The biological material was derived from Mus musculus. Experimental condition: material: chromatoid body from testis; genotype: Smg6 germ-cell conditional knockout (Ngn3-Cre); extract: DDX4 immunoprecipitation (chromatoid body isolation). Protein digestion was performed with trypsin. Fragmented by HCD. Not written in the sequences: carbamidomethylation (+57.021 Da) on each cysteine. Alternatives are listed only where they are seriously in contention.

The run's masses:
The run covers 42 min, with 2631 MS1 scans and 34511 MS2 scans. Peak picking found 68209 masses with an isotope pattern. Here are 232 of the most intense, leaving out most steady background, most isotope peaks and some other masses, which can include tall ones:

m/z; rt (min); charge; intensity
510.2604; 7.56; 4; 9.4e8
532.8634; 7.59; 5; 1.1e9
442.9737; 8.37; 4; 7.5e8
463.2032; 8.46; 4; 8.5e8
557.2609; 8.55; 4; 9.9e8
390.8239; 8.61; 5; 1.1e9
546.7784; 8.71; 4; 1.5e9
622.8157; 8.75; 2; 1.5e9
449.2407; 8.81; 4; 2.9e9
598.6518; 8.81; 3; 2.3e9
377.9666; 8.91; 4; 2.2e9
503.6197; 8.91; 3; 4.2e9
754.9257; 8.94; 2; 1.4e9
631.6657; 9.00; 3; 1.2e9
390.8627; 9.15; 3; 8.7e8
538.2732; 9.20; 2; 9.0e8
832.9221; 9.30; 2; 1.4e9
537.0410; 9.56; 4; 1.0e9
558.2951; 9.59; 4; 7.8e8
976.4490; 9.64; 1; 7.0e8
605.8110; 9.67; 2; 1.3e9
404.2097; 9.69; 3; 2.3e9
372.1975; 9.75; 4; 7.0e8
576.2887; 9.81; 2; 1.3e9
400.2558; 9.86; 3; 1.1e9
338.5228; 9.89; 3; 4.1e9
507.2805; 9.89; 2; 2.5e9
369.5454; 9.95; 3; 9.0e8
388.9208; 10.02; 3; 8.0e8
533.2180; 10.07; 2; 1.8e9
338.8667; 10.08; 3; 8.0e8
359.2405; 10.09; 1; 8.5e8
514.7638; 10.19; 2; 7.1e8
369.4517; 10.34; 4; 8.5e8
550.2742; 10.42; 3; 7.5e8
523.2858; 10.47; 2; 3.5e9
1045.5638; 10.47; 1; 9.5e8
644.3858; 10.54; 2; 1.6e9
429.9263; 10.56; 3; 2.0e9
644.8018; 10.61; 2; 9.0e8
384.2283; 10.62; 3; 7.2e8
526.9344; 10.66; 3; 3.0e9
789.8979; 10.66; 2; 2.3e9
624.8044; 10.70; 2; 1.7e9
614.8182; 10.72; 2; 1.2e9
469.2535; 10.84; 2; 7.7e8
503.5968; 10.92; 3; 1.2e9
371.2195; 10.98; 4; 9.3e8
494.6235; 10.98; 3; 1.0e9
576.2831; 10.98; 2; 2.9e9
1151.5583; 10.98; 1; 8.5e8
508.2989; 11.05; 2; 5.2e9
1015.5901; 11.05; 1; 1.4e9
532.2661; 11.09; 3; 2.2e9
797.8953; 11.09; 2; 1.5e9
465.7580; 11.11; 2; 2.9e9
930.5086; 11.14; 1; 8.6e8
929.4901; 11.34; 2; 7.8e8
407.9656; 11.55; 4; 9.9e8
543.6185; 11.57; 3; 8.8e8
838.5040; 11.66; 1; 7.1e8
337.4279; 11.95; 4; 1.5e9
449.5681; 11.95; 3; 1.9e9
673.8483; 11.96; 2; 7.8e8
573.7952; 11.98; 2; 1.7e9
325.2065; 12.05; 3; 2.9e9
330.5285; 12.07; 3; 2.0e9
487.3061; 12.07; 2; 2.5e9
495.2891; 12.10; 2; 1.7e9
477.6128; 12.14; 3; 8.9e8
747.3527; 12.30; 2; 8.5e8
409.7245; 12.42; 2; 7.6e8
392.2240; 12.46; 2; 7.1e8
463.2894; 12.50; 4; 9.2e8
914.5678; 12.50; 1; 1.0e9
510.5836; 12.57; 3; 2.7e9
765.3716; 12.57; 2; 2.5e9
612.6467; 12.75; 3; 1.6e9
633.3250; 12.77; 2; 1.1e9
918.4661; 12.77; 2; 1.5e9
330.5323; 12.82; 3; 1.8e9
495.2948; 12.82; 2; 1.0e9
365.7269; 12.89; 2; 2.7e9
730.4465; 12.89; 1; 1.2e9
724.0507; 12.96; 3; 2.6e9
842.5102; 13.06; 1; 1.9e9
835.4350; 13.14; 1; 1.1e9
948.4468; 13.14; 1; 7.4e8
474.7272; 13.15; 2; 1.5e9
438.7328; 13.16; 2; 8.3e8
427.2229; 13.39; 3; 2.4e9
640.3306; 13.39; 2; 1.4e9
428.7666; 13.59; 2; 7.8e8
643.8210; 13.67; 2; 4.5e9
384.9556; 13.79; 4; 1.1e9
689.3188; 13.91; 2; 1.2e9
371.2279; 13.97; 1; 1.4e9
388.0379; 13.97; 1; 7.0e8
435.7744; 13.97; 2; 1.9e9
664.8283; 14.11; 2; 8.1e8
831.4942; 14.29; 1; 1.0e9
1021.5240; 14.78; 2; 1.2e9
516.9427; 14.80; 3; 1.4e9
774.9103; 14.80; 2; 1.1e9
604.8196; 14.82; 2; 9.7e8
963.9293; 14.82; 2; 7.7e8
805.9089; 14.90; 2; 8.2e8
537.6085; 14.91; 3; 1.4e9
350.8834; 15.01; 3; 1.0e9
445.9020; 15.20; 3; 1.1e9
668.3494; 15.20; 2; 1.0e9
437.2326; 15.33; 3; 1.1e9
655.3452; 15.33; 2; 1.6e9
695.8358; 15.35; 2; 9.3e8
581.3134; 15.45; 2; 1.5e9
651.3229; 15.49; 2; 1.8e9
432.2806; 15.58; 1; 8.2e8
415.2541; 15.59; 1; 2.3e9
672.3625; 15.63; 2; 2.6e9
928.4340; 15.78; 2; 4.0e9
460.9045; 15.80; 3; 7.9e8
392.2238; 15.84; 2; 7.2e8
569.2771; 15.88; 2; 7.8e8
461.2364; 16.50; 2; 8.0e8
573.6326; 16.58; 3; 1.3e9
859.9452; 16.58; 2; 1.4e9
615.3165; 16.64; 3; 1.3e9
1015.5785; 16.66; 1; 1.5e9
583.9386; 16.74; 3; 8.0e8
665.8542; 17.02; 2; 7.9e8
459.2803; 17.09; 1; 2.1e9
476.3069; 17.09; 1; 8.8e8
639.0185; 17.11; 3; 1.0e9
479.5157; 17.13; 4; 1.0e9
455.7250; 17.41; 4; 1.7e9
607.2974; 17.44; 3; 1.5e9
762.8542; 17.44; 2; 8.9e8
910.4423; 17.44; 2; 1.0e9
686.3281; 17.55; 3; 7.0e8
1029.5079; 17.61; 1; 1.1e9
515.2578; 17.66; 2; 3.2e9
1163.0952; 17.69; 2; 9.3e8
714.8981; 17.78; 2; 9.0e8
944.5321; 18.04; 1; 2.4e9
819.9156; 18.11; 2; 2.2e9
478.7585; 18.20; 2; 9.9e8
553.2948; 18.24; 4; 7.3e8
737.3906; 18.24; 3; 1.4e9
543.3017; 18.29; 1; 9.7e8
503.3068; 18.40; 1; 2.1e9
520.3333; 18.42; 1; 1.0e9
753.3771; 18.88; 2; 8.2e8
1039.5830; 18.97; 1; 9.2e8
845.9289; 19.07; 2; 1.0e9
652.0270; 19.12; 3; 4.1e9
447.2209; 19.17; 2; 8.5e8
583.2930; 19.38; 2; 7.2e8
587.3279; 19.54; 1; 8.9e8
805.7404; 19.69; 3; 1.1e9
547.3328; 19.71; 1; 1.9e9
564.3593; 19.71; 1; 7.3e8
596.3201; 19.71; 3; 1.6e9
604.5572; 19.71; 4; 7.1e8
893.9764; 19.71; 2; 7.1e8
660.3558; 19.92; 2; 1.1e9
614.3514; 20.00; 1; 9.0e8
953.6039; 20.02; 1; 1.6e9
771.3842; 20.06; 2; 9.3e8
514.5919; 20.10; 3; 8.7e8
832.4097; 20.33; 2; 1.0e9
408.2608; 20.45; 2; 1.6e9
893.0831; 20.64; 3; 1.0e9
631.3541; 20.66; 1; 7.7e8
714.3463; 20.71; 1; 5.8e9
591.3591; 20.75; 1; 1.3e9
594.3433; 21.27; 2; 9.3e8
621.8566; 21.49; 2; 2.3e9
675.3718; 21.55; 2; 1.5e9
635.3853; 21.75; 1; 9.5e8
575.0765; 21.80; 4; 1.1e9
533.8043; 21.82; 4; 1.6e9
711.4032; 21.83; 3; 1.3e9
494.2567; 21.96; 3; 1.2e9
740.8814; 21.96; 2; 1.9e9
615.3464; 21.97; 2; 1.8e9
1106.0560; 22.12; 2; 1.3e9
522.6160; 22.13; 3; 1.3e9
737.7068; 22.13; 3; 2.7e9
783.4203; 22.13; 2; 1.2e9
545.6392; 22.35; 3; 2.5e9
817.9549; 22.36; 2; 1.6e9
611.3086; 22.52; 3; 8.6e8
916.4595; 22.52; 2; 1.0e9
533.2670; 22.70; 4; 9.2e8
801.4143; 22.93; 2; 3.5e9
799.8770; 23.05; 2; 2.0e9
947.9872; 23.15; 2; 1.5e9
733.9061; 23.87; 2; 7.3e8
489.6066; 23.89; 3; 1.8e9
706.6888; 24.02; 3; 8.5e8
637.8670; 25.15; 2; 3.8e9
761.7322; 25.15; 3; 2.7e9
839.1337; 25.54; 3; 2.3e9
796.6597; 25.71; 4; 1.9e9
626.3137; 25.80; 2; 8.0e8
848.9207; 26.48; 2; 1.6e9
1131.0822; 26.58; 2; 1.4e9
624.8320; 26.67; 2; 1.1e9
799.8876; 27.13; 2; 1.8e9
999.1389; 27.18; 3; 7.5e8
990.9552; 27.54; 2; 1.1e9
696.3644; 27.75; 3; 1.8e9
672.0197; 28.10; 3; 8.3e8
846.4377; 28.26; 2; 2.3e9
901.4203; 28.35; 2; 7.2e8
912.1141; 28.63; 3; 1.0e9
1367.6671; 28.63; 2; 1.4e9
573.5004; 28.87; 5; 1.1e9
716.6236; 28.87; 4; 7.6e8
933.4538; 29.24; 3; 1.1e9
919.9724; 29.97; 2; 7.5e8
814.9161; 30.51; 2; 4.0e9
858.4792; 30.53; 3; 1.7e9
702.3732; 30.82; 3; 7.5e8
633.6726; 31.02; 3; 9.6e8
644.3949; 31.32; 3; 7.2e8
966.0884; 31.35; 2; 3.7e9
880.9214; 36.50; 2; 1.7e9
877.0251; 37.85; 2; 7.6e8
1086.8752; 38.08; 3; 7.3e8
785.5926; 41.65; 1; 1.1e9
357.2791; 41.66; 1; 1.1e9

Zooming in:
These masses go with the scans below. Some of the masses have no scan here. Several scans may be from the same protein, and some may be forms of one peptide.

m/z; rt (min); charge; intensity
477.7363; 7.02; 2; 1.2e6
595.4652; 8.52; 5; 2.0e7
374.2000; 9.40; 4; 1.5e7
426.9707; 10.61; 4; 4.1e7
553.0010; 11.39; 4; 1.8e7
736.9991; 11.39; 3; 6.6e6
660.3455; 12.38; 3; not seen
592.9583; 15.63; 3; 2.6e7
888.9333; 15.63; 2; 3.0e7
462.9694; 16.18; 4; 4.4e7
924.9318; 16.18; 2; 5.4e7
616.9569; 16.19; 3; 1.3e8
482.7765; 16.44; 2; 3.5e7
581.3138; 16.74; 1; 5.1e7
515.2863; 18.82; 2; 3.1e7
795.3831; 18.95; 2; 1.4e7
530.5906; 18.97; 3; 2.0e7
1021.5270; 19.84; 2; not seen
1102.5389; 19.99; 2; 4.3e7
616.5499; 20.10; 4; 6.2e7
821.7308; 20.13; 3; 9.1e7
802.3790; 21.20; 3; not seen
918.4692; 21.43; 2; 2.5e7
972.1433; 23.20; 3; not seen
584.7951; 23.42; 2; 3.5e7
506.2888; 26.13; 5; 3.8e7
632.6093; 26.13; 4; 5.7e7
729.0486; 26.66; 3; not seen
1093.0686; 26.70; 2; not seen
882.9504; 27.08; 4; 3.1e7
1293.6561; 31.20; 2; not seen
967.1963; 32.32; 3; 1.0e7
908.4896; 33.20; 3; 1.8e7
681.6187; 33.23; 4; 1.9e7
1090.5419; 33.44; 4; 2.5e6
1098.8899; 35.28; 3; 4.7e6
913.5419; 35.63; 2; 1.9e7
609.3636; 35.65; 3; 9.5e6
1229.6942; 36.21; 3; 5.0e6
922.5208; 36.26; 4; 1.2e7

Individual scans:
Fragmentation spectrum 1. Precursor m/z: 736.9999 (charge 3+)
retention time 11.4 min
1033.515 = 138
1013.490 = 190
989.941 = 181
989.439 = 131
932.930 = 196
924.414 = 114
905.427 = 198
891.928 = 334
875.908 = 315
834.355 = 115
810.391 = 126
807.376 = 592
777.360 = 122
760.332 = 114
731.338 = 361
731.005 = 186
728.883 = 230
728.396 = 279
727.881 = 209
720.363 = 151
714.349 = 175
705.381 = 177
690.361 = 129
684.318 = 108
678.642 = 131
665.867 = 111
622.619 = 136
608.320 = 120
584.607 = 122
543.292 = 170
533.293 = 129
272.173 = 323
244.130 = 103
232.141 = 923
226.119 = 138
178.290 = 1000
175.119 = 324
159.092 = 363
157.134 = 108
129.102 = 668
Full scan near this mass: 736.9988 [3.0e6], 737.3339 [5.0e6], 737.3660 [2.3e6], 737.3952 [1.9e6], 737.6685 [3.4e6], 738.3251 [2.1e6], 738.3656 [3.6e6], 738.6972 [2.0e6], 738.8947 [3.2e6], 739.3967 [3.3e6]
Fragment matches: 159.092 imm W, 175.119 y1, 232.141 y2, 543.292 y5, 684.318 y17+++, 690.361 y6, 714.349 y12++, 731.005 p-H2O+++, 731.338 p-NH3+++, 760.332 b13++, 807.376 y14++, 875.908 y15++, 924.414 y16-NH3++, 932.930 y16++, 989.439 b17++, 989.941 b17++ isotope
Shortlist:
  ASWNHGEERGHEEFPVDGR (confidence 0.90)
From: YLP motif-containing protein 1 (Ylpm1, D3YWX2)

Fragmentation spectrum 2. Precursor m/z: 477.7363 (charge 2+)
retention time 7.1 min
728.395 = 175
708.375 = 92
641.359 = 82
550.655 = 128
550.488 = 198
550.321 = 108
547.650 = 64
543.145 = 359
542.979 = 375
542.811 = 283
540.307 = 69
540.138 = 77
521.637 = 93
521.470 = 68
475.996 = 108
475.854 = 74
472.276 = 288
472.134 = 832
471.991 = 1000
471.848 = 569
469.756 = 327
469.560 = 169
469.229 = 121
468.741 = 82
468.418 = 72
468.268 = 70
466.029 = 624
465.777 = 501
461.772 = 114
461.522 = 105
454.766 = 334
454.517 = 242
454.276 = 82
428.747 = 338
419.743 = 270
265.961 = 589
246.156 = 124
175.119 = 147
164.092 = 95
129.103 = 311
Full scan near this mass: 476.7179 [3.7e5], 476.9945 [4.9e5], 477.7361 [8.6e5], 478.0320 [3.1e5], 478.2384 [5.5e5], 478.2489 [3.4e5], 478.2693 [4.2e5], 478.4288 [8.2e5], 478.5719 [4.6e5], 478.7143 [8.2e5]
Fragment matches: 175.119 y1, 246.156 y2, 469.229 p-NH3++
Shortlist:
  KMCAFAAR (confidence 0.90)
From: Isoform 3 of Calaxin (Clxn, Q9D3N2-3)

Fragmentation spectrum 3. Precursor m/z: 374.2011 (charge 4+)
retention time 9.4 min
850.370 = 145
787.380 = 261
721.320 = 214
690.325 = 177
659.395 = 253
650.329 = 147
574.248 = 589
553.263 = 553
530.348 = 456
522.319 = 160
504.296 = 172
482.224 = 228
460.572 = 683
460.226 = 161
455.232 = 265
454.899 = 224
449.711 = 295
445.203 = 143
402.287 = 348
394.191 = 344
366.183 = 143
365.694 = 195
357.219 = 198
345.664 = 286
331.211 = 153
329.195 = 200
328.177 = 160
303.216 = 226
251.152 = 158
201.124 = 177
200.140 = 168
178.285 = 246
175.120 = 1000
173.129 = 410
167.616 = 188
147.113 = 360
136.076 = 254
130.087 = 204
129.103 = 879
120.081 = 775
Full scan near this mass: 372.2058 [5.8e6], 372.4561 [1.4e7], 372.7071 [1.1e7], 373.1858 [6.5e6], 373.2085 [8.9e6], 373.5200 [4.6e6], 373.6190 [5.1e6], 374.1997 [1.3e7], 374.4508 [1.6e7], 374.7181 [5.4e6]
Fragment matches: 120.081 imm F, 175.120 y1, 345.664 y5++, 394.191 y6++, 449.711 y7-NH3++, 482.224 y3, 553.263 y4, 690.325 y5, 787.380 y6
Shortlist:
  KLHSLQPHACFR (confidence 0.90)
From: Cytoplasmic dynein 1 heavy chain 1 (Dync1h1, Q9JHU4)

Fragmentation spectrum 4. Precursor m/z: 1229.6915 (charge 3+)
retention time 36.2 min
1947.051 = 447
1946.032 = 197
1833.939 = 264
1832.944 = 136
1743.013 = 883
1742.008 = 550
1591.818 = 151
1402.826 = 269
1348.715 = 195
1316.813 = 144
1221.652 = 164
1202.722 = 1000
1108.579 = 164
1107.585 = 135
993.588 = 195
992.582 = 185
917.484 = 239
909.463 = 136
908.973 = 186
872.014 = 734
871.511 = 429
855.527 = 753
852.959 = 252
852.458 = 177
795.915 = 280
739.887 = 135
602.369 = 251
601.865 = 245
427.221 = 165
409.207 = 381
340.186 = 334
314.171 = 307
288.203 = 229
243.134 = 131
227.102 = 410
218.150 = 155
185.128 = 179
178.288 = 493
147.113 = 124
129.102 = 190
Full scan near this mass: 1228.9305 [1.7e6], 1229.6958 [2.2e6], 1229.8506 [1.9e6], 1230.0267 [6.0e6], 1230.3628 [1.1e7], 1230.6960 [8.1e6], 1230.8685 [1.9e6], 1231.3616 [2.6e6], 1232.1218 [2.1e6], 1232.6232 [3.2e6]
Fragment matches: 129.102 y1-H2O, 147.113 y1, 185.128 b2, 218.150 y2, 227.102 int(PE), 243.134 int(EL), 314.171 b3, 340.186 int(EIP), 427.221 int(PEIS), 601.865 y11++, 602.369 y11++ isotope, 795.915 b14++, 852.458 b15++, 852.959 b15++ isotope, 855.527 y8, 871.511 y16++, 872.014 y16++ isotope, 992.582 y9, 993.588 y9 isotope, 1107.585 b10, 1108.579 b10 isotope, 1202.722 y11, 1348.715 b12, 1402.826 y13, 1742.008 y16, 1743.013 y16 isotope, 1832.944 b16, 1833.939 b16 isotope, 1946.032 b17, 1947.051 b17 isotope
Shortlist:
  IAELEMGLLHLQQNIEIPEISLPIHPIITNVAK (confidence 0.90)
From: Cytoplasmic dynein 1 heavy chain 1 (Dync1h1, Q9JHU4)

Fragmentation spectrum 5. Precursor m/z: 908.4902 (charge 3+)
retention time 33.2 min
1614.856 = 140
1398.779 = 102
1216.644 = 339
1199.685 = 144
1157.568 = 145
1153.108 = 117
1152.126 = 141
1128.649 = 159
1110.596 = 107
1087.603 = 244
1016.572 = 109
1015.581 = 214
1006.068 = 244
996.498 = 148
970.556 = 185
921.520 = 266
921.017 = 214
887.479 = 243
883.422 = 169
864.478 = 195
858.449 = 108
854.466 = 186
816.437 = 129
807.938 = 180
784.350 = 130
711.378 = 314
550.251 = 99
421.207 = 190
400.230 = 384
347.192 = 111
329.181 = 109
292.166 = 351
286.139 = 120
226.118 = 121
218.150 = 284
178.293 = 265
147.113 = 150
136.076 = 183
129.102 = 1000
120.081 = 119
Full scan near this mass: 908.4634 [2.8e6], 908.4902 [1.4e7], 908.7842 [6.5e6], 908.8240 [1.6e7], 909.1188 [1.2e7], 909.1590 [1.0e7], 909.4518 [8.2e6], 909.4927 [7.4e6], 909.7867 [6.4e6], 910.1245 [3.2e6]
Fragment matches: 129.102 y1-H2O, 136.076 imm Y, 147.113 y1, 218.150 y2, 292.166 b2, 329.181 y3-H2O, 347.192 y3, 421.207 b3, 550.251 b4, 784.350 b6, 807.938 y16++, 816.437 y8, 864.478 y17++, 883.422 b7, 887.479 y9, 921.017 y18++, 921.520 y18++ isotope, 970.556 y19++, 996.498 b8, 1006.068 y20++, 1015.581 y10, 1087.603 y21++, 1128.649 y11, 1152.126 y22++, 1199.685 y12, 1216.644 y23++, 1398.779 y14, 1614.856 y16
Shortlist:
  YKEEYAVLISEAQAIKADLAAVEAK (confidence 0.99)
From: Cytoplasmic dynein 1 heavy chain 1 (Dync1h1, Q9JHU4)
Likely interfering peptide: MYSYVTEELPQLINANFPVDPQR (3+, m/z 908.78): 400.230 y3, 711.378 y6, 858.449 y7, 1157.568 y10

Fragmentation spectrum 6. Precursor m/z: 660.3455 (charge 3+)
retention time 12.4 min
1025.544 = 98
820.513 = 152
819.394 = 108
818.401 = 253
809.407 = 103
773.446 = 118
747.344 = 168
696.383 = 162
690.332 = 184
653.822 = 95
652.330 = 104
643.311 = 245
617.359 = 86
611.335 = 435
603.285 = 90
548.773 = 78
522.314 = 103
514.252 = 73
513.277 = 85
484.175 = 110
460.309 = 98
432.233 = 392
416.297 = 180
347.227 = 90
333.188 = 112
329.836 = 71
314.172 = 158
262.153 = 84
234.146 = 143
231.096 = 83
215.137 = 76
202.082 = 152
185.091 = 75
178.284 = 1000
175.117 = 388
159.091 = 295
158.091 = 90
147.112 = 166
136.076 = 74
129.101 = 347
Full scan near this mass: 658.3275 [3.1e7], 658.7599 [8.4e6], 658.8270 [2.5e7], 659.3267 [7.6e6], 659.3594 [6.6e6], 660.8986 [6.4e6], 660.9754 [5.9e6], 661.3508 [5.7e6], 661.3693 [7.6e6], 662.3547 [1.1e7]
Fragment matches: 129.101 y1-H2O, 147.112 y1, 231.096 b2, 416.297 y3, 513.277 y9++, 611.335 y11++, 696.383 y13++, 809.407 y15-H2O++, 1025.544 y9
Shortlist:
  ETLEDGLPVHDGKGDIRK (confidence 0.90)
From: Heme oxygenase 2 (Hmox2, O70252)

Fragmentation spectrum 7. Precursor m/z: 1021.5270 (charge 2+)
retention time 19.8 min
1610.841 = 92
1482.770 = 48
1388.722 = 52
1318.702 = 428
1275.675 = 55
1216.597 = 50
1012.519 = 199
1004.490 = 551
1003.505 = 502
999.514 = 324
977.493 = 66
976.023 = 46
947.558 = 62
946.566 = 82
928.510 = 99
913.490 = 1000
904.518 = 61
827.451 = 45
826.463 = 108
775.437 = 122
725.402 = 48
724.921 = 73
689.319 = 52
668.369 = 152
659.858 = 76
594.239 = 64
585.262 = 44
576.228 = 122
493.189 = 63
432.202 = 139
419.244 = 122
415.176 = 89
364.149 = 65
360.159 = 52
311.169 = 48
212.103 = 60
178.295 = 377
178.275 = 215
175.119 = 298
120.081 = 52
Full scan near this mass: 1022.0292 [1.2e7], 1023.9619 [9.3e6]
Fragment matches: 120.081 imm F, 175.119 y1, 364.149 b3, 415.176 y3-NH3, 432.202 y3, 493.189 b4, 576.228 b5-H2O, 594.239 b5, 659.858 y11-NH3++, 668.369 y11++, 689.319 b6-H2O, 724.921 y12++, 775.437 y13++, 826.463 y7, 913.490 y15++, 1012.519 p-H2O++, 1216.597 b10, 1318.702 y11-NH3, 1610.841 b14
Shortlist:
  TDFETIPQQRPIALPCR (confidence 0.99)
From: Protein FAM221A (Fam221a, Q8C790)

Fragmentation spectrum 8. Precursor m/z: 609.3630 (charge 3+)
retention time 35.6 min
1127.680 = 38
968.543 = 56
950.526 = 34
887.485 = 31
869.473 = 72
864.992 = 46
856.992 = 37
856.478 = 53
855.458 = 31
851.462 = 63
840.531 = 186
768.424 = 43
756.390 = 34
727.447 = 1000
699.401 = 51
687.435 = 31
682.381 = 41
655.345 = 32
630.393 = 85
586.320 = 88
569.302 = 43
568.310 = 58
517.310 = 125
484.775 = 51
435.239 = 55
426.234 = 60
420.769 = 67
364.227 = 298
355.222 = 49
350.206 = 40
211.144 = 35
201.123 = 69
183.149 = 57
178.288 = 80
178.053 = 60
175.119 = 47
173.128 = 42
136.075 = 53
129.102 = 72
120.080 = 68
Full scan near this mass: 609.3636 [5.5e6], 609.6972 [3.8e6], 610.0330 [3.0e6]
Fragment matches: 173.128 a2, 175.119 y1, 183.149 int(LP-CO), 201.123 b2, 211.144 int(LP), 355.222 y6-H2O++, 364.227 y6++, 420.769 y7++, 517.310 y4, 568.310 b6-H2O, 586.320 b6, 630.393 y5, 682.381 b7-NH3, 699.401 b7, 727.447 y6, 768.424 b8-H2O, 840.531 y7, 856.992 y16++, 869.473 b9-H2O, 887.485 b9, 968.543 b10-H2O, 1127.680 y10
Shortlist:
  LSLSNAISTVLPLTQLR (confidence 0.99)
From: Cytoplasmic dynein 1 heavy chain 1 (Dync1h1, Q9JHU4)

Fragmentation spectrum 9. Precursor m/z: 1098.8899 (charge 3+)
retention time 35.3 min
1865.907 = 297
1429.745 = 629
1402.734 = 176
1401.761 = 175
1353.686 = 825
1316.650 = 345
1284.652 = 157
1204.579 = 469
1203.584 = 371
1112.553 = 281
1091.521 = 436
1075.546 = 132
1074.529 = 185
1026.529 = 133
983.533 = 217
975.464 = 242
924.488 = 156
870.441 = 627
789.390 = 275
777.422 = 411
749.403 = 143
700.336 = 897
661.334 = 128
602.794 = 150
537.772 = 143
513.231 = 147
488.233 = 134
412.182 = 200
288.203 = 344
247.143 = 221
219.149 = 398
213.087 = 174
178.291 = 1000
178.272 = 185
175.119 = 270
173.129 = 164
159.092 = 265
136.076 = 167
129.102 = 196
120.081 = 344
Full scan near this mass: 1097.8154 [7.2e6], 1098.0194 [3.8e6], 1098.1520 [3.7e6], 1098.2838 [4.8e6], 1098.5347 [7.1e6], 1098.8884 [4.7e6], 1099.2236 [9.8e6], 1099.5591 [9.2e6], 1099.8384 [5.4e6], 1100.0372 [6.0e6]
Fragment matches: 120.081 imm F, 159.092 imm W, 175.119 y1, 213.087 int(PD), 219.149 int(FV-CO), 247.143 int(FV), 412.182 int(PDAQ), 488.233 b7++, 513.231 int(PDAQT), 537.772 b8++, 661.334 b5, 700.336 y6, 789.390 b6, 870.441 y8, 975.464 b7, 983.533 y9, 1074.529 b8, 1203.584 b9, 1204.579 b20-NH3++, 1316.650 b10, 1353.686 y12, 1429.745 b11, 1865.907 y17
Shortlist:
  REEFVQWVELLPDAQTPSWLGLPNNAER (confidence 0.90)
From: Cytoplasmic dynein 1 heavy chain 1 (Dync1h1, Q9JHU4)

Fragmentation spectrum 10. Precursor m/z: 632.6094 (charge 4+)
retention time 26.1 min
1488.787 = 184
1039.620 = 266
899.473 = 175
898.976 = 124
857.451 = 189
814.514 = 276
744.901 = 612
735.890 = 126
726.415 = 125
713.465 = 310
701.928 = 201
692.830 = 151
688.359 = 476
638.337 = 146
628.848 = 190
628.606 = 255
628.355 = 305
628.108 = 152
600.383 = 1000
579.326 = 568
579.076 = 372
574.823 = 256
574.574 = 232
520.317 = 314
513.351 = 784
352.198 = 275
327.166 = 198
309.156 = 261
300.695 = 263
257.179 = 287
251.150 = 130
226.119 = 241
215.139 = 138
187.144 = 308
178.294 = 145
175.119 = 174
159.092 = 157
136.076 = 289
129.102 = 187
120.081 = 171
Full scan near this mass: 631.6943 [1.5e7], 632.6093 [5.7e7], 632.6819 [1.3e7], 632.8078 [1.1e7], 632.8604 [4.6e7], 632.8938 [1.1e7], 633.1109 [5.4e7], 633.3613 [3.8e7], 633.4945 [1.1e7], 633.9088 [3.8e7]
Fragment matches: 159.092 imm W, 175.119 y1, 187.144 a2, 215.139 b2, 226.119 int(PQ), 251.150 int(LH), 257.179 y4++, 300.695 y5++, 309.156 int(PQT-H2O), 327.166 int(PQT), 352.198 b3, 513.351 y4, 520.317 y9++, 579.076 y20++++, 579.326 y20++++ isotope, 600.383 y5, 628.108 p-H2O++++, 628.355 p-NH3++++, 628.606 p-NH3++++ isotope, 688.359 b12++, 701.928 y12++, 713.465 y6, 735.890 b13-H2O++, 744.901 b13++, 814.514 y7, 857.451 b15++, 898.976 b16-H2O++, 899.473 b16-NH3++, 1039.620 y9, 1488.787 b13
Shortlist:
  TLHTTASNWLHLIPQTLSPLKR (confidence 0.90)
From: Cytoplasmic dynein 1 heavy chain 1 (Dync1h1, Q9JHU4)

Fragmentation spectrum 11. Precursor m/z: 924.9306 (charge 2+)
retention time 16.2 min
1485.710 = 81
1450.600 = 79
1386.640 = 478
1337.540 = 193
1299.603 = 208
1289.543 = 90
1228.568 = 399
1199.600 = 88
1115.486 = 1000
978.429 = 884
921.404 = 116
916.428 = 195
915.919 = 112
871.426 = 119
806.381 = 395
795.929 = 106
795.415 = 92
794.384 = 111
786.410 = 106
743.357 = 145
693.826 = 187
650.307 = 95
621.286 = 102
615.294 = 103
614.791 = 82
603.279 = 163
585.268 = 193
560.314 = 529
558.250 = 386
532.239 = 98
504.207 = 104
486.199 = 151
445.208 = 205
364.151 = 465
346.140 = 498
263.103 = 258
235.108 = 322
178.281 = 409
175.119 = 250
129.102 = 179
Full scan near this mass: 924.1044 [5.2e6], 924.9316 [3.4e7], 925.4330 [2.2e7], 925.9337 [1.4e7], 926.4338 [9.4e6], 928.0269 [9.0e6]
Fragment matches: 175.119 y1, 235.108 a2, 263.103 b2, 346.140 b3-H2O, 364.151 b3, 445.208 b4-H2O, 532.239 b5-H2O, 558.250 y9++, 560.314 y4, 603.279 b6-H2O, 614.791 y10++, 615.294 y10++ isotope, 621.286 b6, 650.307 y11++, 693.826 y12++, 743.357 y13++, 806.381 y6, 871.426 b8, 915.919 p-H2O++, 916.428 p-H2O++ isotope, 921.404 y7, 978.429 y8, 1115.486 y9, 1228.568 y10, 1289.543 b12, 1299.603 y11, 1386.640 y12, 1485.710 y13
Shortlist:
  DFTVSALHGDMDQKER (confidence 0.99)
From: Eukaryotic initiation factor 4A-II (Eif4a2, P10630)

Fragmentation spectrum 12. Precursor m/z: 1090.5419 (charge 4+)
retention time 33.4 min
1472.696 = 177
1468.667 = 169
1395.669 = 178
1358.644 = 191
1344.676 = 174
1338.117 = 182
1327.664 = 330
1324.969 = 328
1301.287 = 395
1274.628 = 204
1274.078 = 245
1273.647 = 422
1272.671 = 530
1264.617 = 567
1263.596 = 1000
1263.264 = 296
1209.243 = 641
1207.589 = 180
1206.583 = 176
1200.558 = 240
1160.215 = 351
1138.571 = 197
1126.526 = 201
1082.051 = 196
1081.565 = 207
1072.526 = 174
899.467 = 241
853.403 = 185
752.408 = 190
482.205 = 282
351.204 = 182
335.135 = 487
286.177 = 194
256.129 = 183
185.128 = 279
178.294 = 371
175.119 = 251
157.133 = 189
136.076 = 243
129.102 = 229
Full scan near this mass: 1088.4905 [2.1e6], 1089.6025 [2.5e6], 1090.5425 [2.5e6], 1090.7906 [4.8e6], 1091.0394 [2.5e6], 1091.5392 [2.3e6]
Fragment matches: 136.076 imm Y, 157.133 a2, 175.119 y1, 185.128 b2, 286.177 b3, 752.408 y6, 899.467 y7, 1263.264 y31+++, 1263.596 y31+++ isotope, 1272.671 y10
Shortlist:
  LATTALYFTYSALEEEMDRNKDHPAFAPLYFPTELHR at M+1 (confidence 0.60)
  none of these (confidence 0.40)
From: Heme oxygenase 2 (Hmox2, O70252), if the peptide is right

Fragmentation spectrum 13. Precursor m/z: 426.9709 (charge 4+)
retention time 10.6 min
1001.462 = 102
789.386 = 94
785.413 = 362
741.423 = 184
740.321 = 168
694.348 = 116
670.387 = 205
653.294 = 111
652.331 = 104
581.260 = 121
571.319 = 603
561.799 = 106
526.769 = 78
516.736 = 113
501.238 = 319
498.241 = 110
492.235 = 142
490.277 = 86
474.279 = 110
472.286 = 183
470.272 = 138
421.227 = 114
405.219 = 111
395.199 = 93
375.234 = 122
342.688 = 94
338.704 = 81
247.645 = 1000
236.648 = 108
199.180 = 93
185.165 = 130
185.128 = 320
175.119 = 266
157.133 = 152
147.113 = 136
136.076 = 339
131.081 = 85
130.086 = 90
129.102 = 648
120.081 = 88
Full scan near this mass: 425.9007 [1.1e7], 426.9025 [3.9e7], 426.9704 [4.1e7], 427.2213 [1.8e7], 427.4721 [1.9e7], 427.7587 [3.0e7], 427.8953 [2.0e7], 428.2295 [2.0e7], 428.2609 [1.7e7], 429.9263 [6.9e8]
Fragment matches: 120.081 imm F, 129.102 y1-H2O, 130.086 y1-NH3, 136.076 imm Y, 147.113 y1, 185.165 a2, 395.199 y6++, 405.219 y3-H2O, 492.235 y8-H2O++, 498.241 y12+++, 501.238 y8++, 652.331 y5, 789.386 y6, 1001.462 y8
Shortlist:
  IVKEAYPDHTQFEK (confidence 0.90)
From: Thymocyte nuclear protein 1 (Thyn1, Q91YJ3)

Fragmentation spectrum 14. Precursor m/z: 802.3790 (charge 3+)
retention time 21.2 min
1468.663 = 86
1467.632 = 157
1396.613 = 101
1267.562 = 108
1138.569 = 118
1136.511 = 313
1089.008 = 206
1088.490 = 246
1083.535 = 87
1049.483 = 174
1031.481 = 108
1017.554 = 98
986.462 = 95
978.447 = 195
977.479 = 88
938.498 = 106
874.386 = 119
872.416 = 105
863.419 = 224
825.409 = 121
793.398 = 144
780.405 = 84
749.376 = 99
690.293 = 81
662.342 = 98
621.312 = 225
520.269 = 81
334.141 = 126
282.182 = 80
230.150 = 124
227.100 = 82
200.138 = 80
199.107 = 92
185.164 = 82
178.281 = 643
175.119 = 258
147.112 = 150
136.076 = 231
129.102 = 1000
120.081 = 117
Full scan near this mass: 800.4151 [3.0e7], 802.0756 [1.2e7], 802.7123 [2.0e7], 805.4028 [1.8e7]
Fragment matches: 120.081 imm F, 136.076 imm Y, 175.119 y1, 230.150 b2, 334.141 int(GFE), 520.269 y4, 621.312 y5, 662.342 b6, 690.293 y12-NH3++, 749.376 y6, 825.409 b7, 863.419 y7, 938.498 b8, 978.447 y8, 986.462 y17++, 1031.481 y9-H2O, 1049.483 y9, 1088.490 y19++, 1136.511 y10, 1138.569 b10, 1267.562 y11, 1396.613 y12, 1467.632 y13
Shortlist:
  TKGFEVYLAEMSADNQTCGKR (confidence 0.99)
From: YLP motif-containing protein 1 (Ylpm1, D3YWX2)

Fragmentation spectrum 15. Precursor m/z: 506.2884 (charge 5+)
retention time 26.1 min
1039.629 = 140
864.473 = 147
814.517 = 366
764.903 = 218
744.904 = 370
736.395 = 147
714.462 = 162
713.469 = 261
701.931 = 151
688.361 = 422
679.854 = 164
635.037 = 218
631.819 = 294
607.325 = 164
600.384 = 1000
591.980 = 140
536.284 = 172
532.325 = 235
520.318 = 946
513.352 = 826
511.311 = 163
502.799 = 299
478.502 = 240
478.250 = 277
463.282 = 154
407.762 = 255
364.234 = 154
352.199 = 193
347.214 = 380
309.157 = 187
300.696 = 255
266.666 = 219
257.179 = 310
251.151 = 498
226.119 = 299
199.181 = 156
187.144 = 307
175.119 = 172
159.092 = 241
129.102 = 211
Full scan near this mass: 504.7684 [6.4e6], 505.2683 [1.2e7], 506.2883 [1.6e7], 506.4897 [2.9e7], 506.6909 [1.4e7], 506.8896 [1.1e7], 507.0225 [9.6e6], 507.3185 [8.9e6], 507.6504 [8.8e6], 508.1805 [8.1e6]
Same neutral mass as scan 10, at another charge and at about the same time. Recurring here: that scan's y4++, y5, y5++, y6, y7, y9, y9++ and y12++.
Fragment matches: 159.092 imm W, 175.119 y1, 187.144 a2, 226.119 int(PQ), 251.151 int(LH), 257.179 y4++, 300.696 y5++, 347.214 y9+++, 352.199 b3, 364.234 int(LHL), 407.762 y7++, 463.282 y8-NH3++, 511.311 y9-H2O++, 513.352 y4, 520.318 y9++, 536.284 b5-H2O, 600.384 y5, 607.325 b6-H2O, 631.819 b11++, 635.037 y16+++, 679.854 b12-NH3++, 688.361 b12++, 701.931 y12++, 713.469 y6, 736.395 b13-NH3++, 744.904 b13++, 814.517 y7, 1039.629 y9
Shortlist:
  TLHTTASNWLHLIPQTLSPLKR (confidence 0.99)
From: Cytoplasmic dynein 1 heavy chain 1 (Dync1h1, Q9JHU4)

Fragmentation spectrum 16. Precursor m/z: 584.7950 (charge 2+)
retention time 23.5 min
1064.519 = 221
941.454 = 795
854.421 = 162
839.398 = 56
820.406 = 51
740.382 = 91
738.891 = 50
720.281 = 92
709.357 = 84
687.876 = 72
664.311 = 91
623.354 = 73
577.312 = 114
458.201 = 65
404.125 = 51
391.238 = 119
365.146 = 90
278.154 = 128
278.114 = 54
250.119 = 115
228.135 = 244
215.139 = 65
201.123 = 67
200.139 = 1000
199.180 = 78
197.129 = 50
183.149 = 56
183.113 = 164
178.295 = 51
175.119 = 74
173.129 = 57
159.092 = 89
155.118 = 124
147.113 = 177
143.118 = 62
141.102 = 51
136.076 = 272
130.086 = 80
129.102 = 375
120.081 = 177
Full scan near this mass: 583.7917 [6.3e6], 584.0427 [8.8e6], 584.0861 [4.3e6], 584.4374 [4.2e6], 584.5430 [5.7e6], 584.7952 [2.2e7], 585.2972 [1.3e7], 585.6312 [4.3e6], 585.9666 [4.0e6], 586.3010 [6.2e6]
Fragment matches: 129.102 y1-H2O, 130.086 y1-NH3, 136.076 imm Y, 147.113 y1, 159.092 imm W, 173.129 int(LS-CO), 183.113 int(LS-H2O), 200.139 a2, 201.123 int(LS), 228.135 b2, 250.119 int(NY-CO), 278.114 int(NY), 278.154 y2, 365.146 int(SNY), 391.238 y3, 577.312 y4, 740.382 y5, 854.421 y6, 941.454 y7
Shortlist:
  NLSNYWLMK (confidence 0.99)
From: Thymocyte nuclear protein 1 (Thyn1, Q91YJ3)

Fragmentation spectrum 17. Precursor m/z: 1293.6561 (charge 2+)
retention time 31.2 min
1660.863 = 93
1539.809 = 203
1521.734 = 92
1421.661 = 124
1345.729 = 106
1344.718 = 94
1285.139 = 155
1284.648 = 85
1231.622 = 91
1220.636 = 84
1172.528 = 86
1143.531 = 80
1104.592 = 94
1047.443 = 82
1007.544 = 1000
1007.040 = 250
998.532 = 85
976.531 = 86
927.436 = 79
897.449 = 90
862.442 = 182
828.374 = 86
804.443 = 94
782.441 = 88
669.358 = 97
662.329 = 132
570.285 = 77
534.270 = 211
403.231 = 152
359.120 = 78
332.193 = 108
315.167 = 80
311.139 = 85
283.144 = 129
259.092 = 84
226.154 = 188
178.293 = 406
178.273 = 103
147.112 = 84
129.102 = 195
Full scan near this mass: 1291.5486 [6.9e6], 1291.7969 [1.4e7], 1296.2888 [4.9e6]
Fragment matches: 129.102 y1-H2O, 147.112 y1, 283.144 a2, 311.139 b2, 315.167 y3-NH3, 332.193 y3, 403.231 y4, 534.270 y5, 570.285 int(PKQTD), 662.329 y6, 669.358 int(PKQTDV), 862.442 y8, 897.449 b15-NH3++, 998.532 y18-NH3++, 1007.040 y18++, 1007.544 y18++ isotope, 1284.648 p-NH3++, 1285.139 p-NH3++ isotope, 1344.718 y12, 1345.729 y12 isotope
Shortlist:
  FYFDPKQTDVLQQLSIQMANAK at M+1 (confidence 0.70)
  FYFDPKQTDVLQ(+0.98)QLSIQMANAK (confidence 0.10)
  FYFDPKQTDVLQQ(+0.98)LSIQMANAK (confidence 0.05)
  none of these (confidence 0.15)
The extra dalton could be deamidation or an isotope peak.
From: Cytoplasmic dynein 1 heavy chain 1 (Dync1h1, Q9JHU4)

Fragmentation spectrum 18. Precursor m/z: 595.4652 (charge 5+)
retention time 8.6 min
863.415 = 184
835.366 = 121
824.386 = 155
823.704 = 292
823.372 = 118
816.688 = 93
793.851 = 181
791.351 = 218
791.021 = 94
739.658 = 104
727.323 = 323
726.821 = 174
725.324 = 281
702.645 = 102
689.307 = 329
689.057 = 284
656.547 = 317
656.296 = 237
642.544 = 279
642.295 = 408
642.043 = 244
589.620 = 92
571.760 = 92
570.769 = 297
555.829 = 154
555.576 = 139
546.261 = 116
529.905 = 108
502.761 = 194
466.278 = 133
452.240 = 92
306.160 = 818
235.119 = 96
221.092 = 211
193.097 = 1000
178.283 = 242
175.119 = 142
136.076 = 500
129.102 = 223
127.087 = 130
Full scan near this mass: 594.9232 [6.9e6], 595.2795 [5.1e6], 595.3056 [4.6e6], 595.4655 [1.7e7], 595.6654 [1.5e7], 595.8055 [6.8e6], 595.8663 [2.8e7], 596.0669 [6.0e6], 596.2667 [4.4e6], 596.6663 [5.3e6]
Fragment matches: 136.076 imm Y, 175.119 y1, 193.097 a2, 221.092 b2, 235.119 int(PH), 306.160 y2, 570.769 y10++, 702.645 y19+++, 725.324 y13++, 791.021 y21+++, 791.351 b15++, 793.851 y14++, 823.372 y22+++, 823.704 y22+++ isotope
Shortlist:
  GYMGPPHQGPPMHHGHDNRGPASHDMR (confidence 0.90)
From: Cleavage stimulation factor subunit 2 tau variant (Cstf2t, Q8C7E9)

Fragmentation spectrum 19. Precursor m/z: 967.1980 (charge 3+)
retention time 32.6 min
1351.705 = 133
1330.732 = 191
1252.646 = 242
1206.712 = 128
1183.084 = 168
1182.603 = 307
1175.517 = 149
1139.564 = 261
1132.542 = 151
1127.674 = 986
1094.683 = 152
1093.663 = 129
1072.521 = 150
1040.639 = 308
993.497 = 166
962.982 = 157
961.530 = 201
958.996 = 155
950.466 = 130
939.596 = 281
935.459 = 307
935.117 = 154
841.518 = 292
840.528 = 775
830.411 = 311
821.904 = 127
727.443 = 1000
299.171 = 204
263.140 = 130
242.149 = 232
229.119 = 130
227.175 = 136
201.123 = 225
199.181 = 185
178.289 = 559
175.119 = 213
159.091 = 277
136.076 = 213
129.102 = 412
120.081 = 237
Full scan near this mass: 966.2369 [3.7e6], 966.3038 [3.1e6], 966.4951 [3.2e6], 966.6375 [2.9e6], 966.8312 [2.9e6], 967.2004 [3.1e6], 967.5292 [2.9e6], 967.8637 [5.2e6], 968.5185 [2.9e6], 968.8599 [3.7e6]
Against scan 8, this peptide measures about 1073.50 Da heavier. Recurring here: scan 8's y1, y6, y7 and y10.
Fragment matches: 175.119 y1, 201.123 int(LS), 242.149 b2, 299.171 b3, 727.443 y6, 830.411 b16++, 840.528 y7, 939.596 y8, 1040.639 y9, 1127.674 y10
Shortlist:
  LQGATCSNNKLSLSNAISTVLPLTQLR (confidence 0.90)
From: Cytoplasmic dynein 1 heavy chain 1 (Dync1h1, Q9JHU4)

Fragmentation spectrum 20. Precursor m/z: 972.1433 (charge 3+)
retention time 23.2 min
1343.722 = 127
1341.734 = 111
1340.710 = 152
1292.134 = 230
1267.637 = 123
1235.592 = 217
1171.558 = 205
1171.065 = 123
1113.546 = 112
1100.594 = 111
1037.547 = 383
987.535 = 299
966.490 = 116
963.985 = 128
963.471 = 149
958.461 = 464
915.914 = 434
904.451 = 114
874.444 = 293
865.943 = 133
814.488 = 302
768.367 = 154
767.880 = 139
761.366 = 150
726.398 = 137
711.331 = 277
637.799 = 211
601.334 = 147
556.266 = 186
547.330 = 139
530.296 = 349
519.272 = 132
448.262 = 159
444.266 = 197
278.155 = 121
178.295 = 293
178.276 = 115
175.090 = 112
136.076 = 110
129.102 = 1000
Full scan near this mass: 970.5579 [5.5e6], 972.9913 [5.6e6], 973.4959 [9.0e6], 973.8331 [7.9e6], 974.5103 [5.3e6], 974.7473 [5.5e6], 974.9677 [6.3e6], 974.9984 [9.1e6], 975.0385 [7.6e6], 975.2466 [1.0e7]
Fragment matches: 129.102 y1-H2O, 136.076 imm Y, 175.090 a2, 278.155 y2, 444.266 b4, 448.262 y4, 530.296 y5-NH3, 547.330 y5, 814.488 y8, 904.451 y23+++, 1113.546 y19++, 1171.065 y20++, 1171.558 y20++ isotope, 1235.592 y21++, 1292.134 y22++
Shortlist:
  AMKLEDEAFFYHSNCKQPGIVGLMK at M+1 (confidence 0.90)
From: Thymocyte nuclear protein 1 (Thyn1, Q91YJ3)

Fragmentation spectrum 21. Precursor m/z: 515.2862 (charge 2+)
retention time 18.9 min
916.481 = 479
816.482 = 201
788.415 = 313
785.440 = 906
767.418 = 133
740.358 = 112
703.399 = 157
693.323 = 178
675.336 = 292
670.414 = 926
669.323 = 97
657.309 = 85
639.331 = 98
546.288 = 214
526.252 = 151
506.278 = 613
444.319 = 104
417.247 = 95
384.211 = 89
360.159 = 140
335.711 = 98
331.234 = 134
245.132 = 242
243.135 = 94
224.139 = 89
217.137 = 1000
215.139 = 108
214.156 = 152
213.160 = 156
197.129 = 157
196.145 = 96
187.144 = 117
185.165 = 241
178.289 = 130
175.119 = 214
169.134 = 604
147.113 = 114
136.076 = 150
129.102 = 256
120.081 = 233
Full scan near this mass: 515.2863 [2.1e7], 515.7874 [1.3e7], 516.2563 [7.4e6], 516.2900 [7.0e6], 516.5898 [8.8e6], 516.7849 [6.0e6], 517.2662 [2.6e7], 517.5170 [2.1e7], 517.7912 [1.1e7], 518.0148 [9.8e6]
Fragment matches: 129.102 y1-H2O, 147.113 y1, 215.139 int(EI-CO), 217.137 a2, 243.135 int(EI), 245.132 b2, 331.234 y3, 335.711 y6++, 360.159 b3, 444.319 y4, 506.278 p-H2O++, 670.414 y6, 785.440 y7, 916.481 y8
Shortlist:
  IMDPEIALK (confidence 0.99)
From: Cleavage stimulation factor subunit 2 tau variant (Cstf2t, Q8C7E9)

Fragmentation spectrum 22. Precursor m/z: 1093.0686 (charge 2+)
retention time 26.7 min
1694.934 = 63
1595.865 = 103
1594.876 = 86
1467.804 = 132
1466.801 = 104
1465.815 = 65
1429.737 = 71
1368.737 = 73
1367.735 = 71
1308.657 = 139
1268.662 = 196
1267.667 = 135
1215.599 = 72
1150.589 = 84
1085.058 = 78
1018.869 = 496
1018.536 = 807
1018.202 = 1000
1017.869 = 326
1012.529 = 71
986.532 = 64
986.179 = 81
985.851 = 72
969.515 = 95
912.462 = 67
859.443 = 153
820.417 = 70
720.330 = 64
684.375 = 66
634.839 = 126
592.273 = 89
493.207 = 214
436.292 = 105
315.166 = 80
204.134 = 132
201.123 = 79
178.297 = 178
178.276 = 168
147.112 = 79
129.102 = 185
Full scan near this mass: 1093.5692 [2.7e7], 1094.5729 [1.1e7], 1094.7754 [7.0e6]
Fragment matches: 129.102 y1-H2O, 147.112 y1, 204.134 y2, 315.166 y3-H2O, 493.207 y4, 592.273 y5, 720.330 y6, 1267.667 b11, 1268.662 b11 isotope, 1465.815 b13
Shortlist:
  LLQDVRQDLADVVQVCEGK (confidence 0.90)
From: Cytoplasmic dynein 1 heavy chain 1 (Dync1h1, Q9JHU4)

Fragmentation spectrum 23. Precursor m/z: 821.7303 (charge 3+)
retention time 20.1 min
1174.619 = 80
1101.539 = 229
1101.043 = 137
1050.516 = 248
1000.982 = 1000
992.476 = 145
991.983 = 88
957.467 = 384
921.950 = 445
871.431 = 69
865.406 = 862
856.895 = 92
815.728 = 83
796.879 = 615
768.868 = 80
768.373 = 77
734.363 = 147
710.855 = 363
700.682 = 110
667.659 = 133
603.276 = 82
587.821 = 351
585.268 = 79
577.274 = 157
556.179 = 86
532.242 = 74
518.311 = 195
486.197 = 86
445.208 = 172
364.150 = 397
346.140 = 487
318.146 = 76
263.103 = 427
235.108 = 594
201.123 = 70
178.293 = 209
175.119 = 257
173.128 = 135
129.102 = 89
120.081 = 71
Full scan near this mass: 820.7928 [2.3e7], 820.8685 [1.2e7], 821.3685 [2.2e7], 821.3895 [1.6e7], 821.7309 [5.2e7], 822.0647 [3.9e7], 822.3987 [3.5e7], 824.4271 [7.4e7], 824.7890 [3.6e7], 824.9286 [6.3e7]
Compared with scan 11, this peptide measures about 614.32 Da heavier. Recurring here: that scan's b2, b3, b8 and y1. Shifted by that mass, divided by the ion's charge: that scan's y9++ to 865.406 (y14++ here), y10++ to 921.950 (y15++ here), y11++ to 957.467 (y16++ here), y12++ to 1000.982 (y17++ here), y13++ to 1050.516 (y18++ here).
Fragment matches: 120.081 imm F, 173.128 int(TV-CO), 175.119 y1, 201.123 int(TV), 235.108 a2, 263.103 b2, 346.140 b3-H2O, 364.150 b3, 445.208 b4-H2O, 518.311 y4, 532.242 b5-H2O, 587.821 y9++, 603.276 b6-H2O, 700.682 y18+++, 710.855 y11++, 734.363 y19+++, 768.373 y12++, 768.868 y12++ isotope, 796.879 y13++, 815.728 p-H2O+++, 856.895 y14-NH3++, 865.406 y14++, 871.431 b8, 921.950 y15++, 957.467 y16++, 991.983 y17-H2O++, 992.476 y17-NH3++, 1000.982 y17++, 1050.516 y18++, 1101.043 y19++, 1101.539 y19++ isotope
Shortlist:
  DFTVSALHGDMDQKERDVIMR (confidence 0.99)
From: Eukaryotic initiation factor 4A-II (Eif4a2, P10630)

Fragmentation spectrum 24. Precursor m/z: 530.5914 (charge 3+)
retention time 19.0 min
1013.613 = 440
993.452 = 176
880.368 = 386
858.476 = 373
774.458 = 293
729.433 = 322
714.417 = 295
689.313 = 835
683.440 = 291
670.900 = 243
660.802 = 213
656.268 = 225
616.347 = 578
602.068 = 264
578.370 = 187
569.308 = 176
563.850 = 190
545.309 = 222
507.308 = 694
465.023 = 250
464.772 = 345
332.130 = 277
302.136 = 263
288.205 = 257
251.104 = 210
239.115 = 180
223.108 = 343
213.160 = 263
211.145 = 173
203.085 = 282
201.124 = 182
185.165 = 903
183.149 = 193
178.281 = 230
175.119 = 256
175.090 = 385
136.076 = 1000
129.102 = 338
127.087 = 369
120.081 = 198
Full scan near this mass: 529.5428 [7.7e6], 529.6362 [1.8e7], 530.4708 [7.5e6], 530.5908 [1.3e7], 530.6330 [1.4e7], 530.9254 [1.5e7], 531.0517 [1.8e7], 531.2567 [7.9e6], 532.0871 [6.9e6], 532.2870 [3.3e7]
Fragment matches: 120.081 imm F, 175.119 y1, 185.165 a2, 213.160 b2, 660.802 y10++, 689.313 y11++, 880.368 y6, 993.452 y7
Shortlist:
  LVGPETLCFCTHR (confidence 0.90)
From: Protein FAM221A (Fam221a, Q8C790)
Likely interfering peptide: AMEIAEALGR (2+, m/z 530.78): 203.085 b2, 332.130 b3, 545.309 y5, 616.347 y6, 729.433 y7, 858.476 y8

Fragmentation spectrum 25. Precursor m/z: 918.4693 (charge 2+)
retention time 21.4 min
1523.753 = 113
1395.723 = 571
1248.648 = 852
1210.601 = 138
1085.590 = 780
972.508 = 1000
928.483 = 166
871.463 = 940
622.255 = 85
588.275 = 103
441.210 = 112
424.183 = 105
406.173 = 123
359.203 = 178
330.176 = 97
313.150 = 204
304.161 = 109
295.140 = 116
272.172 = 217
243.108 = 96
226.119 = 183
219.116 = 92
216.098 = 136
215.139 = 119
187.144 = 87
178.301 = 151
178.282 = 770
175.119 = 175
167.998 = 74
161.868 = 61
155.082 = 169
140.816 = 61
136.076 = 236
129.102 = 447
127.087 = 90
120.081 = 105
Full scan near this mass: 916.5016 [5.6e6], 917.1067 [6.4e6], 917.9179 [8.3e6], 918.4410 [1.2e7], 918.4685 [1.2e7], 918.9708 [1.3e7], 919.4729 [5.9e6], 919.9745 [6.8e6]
Fragment matches: 120.081 imm F, 127.087 a2, 136.076 imm Y, 155.082 b2, 175.119 y1, 187.144 int(IT-CO), 215.139 int(IT), 216.098 int(SQ), 226.119 b3, 272.172 y2, 295.140 b4-H2O, 313.150 b4, 359.203 y3, 424.183 b5-NH3, 441.210 b5, 588.275 b6, 871.463 y8, 972.508 y9, 1085.590 y10, 1248.648 y11, 1395.723 y12
Shortlist:
  GPASQFYITPNTSLSPR (confidence 0.99)
From: YLP motif-containing protein 1 (Ylpm1, D3YWX2)

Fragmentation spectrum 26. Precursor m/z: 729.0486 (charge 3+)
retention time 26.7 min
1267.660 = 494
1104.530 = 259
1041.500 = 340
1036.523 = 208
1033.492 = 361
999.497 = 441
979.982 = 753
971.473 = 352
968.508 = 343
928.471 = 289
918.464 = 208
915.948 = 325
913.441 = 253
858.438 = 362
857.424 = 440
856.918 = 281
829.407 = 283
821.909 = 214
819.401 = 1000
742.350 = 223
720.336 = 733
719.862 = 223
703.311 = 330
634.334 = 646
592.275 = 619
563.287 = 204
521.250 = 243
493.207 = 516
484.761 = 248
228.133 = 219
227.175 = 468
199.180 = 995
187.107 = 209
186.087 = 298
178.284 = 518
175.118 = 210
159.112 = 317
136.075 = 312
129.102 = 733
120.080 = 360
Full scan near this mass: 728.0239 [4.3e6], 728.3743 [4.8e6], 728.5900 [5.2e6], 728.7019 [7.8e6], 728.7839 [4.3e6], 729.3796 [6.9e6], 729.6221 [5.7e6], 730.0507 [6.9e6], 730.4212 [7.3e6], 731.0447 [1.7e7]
Same neutral mass as scan 22, in a different charge state and at about the same time. The peaks in common include scan 22's b11, y4, y5 and y6.
Fragment matches: 129.102 y1-H2O, 187.107 y2-NH3, 199.180 a2, 227.175 b2, 228.133 int(VQ), 484.761 b8++, 493.207 y4, 592.275 y5, 634.334 b11++, 703.311 y6-NH3, 720.336 y6, 819.401 y7, 858.438 y15++, 915.948 y16++, 918.464 y8, 968.508 b8, 971.473 y17-NH3++, 979.982 y17++, 1033.492 y9, 1036.523 y18++, 1104.530 y10, 1267.660 b11
Shortlist:
  LLQDVRQDLADVVQVCEGK (confidence 0.99)
From: Cytoplasmic dynein 1 heavy chain 1 (Dync1h1, Q9JHU4)

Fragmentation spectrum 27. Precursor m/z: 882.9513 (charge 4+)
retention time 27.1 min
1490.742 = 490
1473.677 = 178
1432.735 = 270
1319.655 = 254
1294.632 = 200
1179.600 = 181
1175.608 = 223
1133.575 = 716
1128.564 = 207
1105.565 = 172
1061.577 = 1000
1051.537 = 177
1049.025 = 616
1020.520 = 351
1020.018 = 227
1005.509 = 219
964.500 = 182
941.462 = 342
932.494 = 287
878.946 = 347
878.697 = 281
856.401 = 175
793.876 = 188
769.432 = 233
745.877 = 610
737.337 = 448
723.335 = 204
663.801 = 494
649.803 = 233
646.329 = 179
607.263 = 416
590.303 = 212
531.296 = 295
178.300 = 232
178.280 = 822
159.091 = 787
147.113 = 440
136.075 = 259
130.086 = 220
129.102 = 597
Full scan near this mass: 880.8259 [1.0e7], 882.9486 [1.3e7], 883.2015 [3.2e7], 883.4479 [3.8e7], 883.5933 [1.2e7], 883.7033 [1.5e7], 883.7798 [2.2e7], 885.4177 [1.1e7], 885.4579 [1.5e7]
Fragment matches: 129.102 y1-H2O, 130.086 y1-NH3, 136.075 imm Y, 147.113 y1, 159.091 imm W, 590.303 y9++, 745.877 y12++, 769.432 b7, 878.697 p-NH3++++, 878.946 p-NH3++++ isotope, 932.494 b8, 941.462 y15++, 1005.509 y16++, 1020.018 b17++, 1020.520 b17++ isotope, 1049.025 y17++, 1051.537 y8, 1105.565 y18++, 1133.575 b10, 1175.608 b20++, 1179.600 y9, 1294.632 y10, 1319.655 b11, 1432.735 b12, 1490.742 y12
Shortlist:
  AMSRPILYSNWLSKDYIPVDQEELRDYVK (confidence 0.90)
From: Cytoplasmic dynein 1 heavy chain 1 (Dync1h1, Q9JHU4)

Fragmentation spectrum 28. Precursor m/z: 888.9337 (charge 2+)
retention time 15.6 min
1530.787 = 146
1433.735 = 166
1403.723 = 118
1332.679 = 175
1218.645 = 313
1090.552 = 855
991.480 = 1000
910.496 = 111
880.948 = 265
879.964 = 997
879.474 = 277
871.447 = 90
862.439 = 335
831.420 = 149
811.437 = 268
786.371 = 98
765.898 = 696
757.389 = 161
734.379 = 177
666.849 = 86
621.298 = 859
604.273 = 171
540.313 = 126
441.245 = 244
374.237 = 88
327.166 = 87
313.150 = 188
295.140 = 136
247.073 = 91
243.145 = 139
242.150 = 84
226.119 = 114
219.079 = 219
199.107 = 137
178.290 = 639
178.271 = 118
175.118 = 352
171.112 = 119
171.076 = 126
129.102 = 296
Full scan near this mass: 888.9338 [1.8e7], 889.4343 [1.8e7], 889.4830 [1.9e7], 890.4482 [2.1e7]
Fragment matches: 171.112 int(PT-CO), 175.118 y1, 199.107 int(PT), 219.079 a2, 242.150 int(QI), 243.145 int(NK), 247.073 b2, 295.140 int(PTN-H2O), 313.150 int(PTN), 441.245 int(PTNK), 540.313 int(PTNKV), 604.273 y5-NH3, 621.298 y5, 666.849 y11++, 734.379 y6, 757.389 y13-NH3++, 765.898 y13++, 786.371 b7, 831.420 y14++, 862.439 y7, 991.480 y8, 1090.552 y9, 1218.645 y10, 1332.679 y11, 1433.735 y12, 1530.787 y13
Shortlist:
  DMPTNKVEQIPYGER (confidence 0.99)
From: YLP motif-containing protein 1 (Ylpm1, D3YWX2)

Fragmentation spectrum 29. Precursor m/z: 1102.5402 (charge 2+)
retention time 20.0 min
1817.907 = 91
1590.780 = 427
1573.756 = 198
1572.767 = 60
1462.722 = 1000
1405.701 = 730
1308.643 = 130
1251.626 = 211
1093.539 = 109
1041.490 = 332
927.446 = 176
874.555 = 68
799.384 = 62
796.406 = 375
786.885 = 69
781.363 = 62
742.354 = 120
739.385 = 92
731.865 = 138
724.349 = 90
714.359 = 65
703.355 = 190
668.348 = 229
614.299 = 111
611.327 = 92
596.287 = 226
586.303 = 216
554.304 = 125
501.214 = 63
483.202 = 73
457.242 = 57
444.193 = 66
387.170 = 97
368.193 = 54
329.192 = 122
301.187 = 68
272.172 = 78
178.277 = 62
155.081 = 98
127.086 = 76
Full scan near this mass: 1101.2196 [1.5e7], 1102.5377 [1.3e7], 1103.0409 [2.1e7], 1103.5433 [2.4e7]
Fragment matches: 127.086 a2, 155.081 b2, 272.172 y2, 329.192 y3, 387.170 b4, 444.193 b5, 483.202 b6-H2O, 501.214 b6, 554.304 y5, 586.303 a7, 596.287 b7-H2O, 611.327 y6, 614.299 b7, 668.348 y7, 703.355 y15++, 714.359 a8, 724.349 b8-H2O, 731.865 y16++, 739.385 y8, 742.354 b8, 781.363 b9-H2O, 796.406 y9, 799.384 b9, 927.446 y10, 1041.490 y11, 1093.539 p-H2O++, 1251.626 y13, 1308.643 y14, 1405.701 y15, 1462.722 y16, 1573.756 y17-NH3, 1590.780 y17, 1817.907 y20
Shortlist:
  GPMTGGIQGPGPINMGAGGPQGPR (confidence 0.99)
From: Cleavage stimulation factor subunit 2 tau variant (Cstf2t, Q8C7E9)

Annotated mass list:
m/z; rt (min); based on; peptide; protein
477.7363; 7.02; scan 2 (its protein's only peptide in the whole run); KMCAFAAR; Clxn (rests on one peptide)
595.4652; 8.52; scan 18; GYMGPPHQGPPMHHGHDNRGPASHDMR; Cstf2t
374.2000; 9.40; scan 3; KLHSLQPHACFR; Dync1h1
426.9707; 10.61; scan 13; IVKEAYPDHTQFEK; Thyn1
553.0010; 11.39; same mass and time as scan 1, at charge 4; ASWNHGEERGHEEFPVDGR; Ylpm1
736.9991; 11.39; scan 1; ASWNHGEERGHEEFPVDGR; Ylpm1
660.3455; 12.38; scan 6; ETLEDGLPVHDGKGDIRK; Hmox2
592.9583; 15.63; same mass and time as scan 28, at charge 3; DMPTNKVEQIPYGER; Ylpm1
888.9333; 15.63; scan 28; DMPTNKVEQIPYGER; Ylpm1
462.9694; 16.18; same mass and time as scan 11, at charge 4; DFTVSALHGDMDQKER; Eif4a2
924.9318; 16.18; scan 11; DFTVSALHGDMDQKER; Eif4a2
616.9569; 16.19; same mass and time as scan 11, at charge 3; DFTVSALHGDMDQKER; Eif4a2
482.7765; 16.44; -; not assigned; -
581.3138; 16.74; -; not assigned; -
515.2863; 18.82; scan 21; IMDPEIALK; Cstf2t
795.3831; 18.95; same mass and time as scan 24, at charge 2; LVGPETLCFCTHR; Fam221a
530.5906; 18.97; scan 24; LVGPETLCFCTHR; Fam221a
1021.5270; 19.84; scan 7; TDFETIPQQRPIALPCR; Fam221a
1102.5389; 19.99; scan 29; GPMTGGIQGPGPINMGAGGPQGPR; Cstf2t
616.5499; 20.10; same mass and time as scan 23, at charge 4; DFTVSALHGDMDQKERDVIMR; Eif4a2
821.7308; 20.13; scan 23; DFTVSALHGDMDQKERDVIMR; Eif4a2
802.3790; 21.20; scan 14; TKGFEVYLAEMSADNQTCGKR; Ylpm1
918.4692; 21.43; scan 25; GPASQFYITPNTSLSPR; Ylpm1
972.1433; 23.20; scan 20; AMKLEDEAFFYHSNCKQPGIVGLMK at M+1; Thyn1
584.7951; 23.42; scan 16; NLSNYWLMK; Thyn1
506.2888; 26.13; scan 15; TLHTTASNWLHLIPQTLSPLKR; Dync1h1
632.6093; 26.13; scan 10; TLHTTASNWLHLIPQTLSPLKR; Dync1h1
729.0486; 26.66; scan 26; LLQDVRQDLADVVQVCEGK; Dync1h1
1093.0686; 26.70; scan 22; LLQDVRQDLADVVQVCEGK; Dync1h1
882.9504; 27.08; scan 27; AMSRPILYSNWLSKDYIPVDQEELRDYVK; Dync1h1
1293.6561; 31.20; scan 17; FYFDPKQTDVLQQLSIQMANAK at M+1 (uncertain); Dync1h1
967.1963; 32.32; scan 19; LQGATCSNNKLSLSNAISTVLPLTQLR; Dync1h1
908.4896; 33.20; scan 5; YKEEYAVLISEAQAIKADLAAVEAK; Dync1h1
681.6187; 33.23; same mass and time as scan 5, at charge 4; YKEEYAVLISEAQAIKADLAAVEAK; Dync1h1
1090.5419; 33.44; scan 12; LATTALYFTYSALEEEMDRNKDHPAFAPLYFPTELHR at M+1 (uncertain); Hmox2, if the peptide is right
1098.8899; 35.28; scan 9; REEFVQWVELLPDAQTPSWLGLPNNAER; Dync1h1
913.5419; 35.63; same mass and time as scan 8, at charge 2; LSLSNAISTVLPLTQLR; Dync1h1
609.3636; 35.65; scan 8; LSLSNAISTVLPLTQLR; Dync1h1
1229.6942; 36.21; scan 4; IAELEMGLLHLQQNIEIPEISLPIHPIITNVAK; Dync1h1
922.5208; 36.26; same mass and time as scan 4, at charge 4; IAELEMGLLHLQQNIEIPEISLPIHPIITNVAK; Dync1h1

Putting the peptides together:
- Scans 1, 14, 25 and 28: 4 peptides of YLP motif-containing protein 1 (Ylpm1, D3YWX2). These scans cover residues 810-826, 1186-1204, 1642-1656 and 1943-1963 of its 2139 residues.
- Scans 3, 4, 5, 8, 9, 10, 15, 17, 19, 22, 26 and 27: 10 peptides of Cytoplasmic dynein 1 heavy chain 1 (Dync1h1, Q9JHU4). These scans cover residues 184-216, 1842-1863, 2864-2892, 3445-3469, 4110-4121, 4300-4327, 4377-4398, 4421-4439 and 4563-4589 of its 4644 residues.
- Scans 7 and 24: 2 peptides of Protein FAM221A (Fam221a, Q8C790). These scans cover residues 68-80 and 86-102 of its 301 residues.
- Scans 11 and 23: 2 peptides of Eukaryotic initiation factor 4A-II (Eif4a2, P10630). These scans cover residues 297-317 of its 407 residues.
- Scans 13, 16 and 20: 3 peptides of Thymocyte nuclear protein 1 (Thyn1, Q91YJ3). These scans cover residues 53-61 and 105-143 of its 226 residues.
- Scans 18, 21 and 29: 3 peptides of Cleavage stimulation factor subunit 2 tau variant (Cstf2t, Q8C7E9). These scans cover residues 181-189, 364-390 and 473-496 of its 632 residues.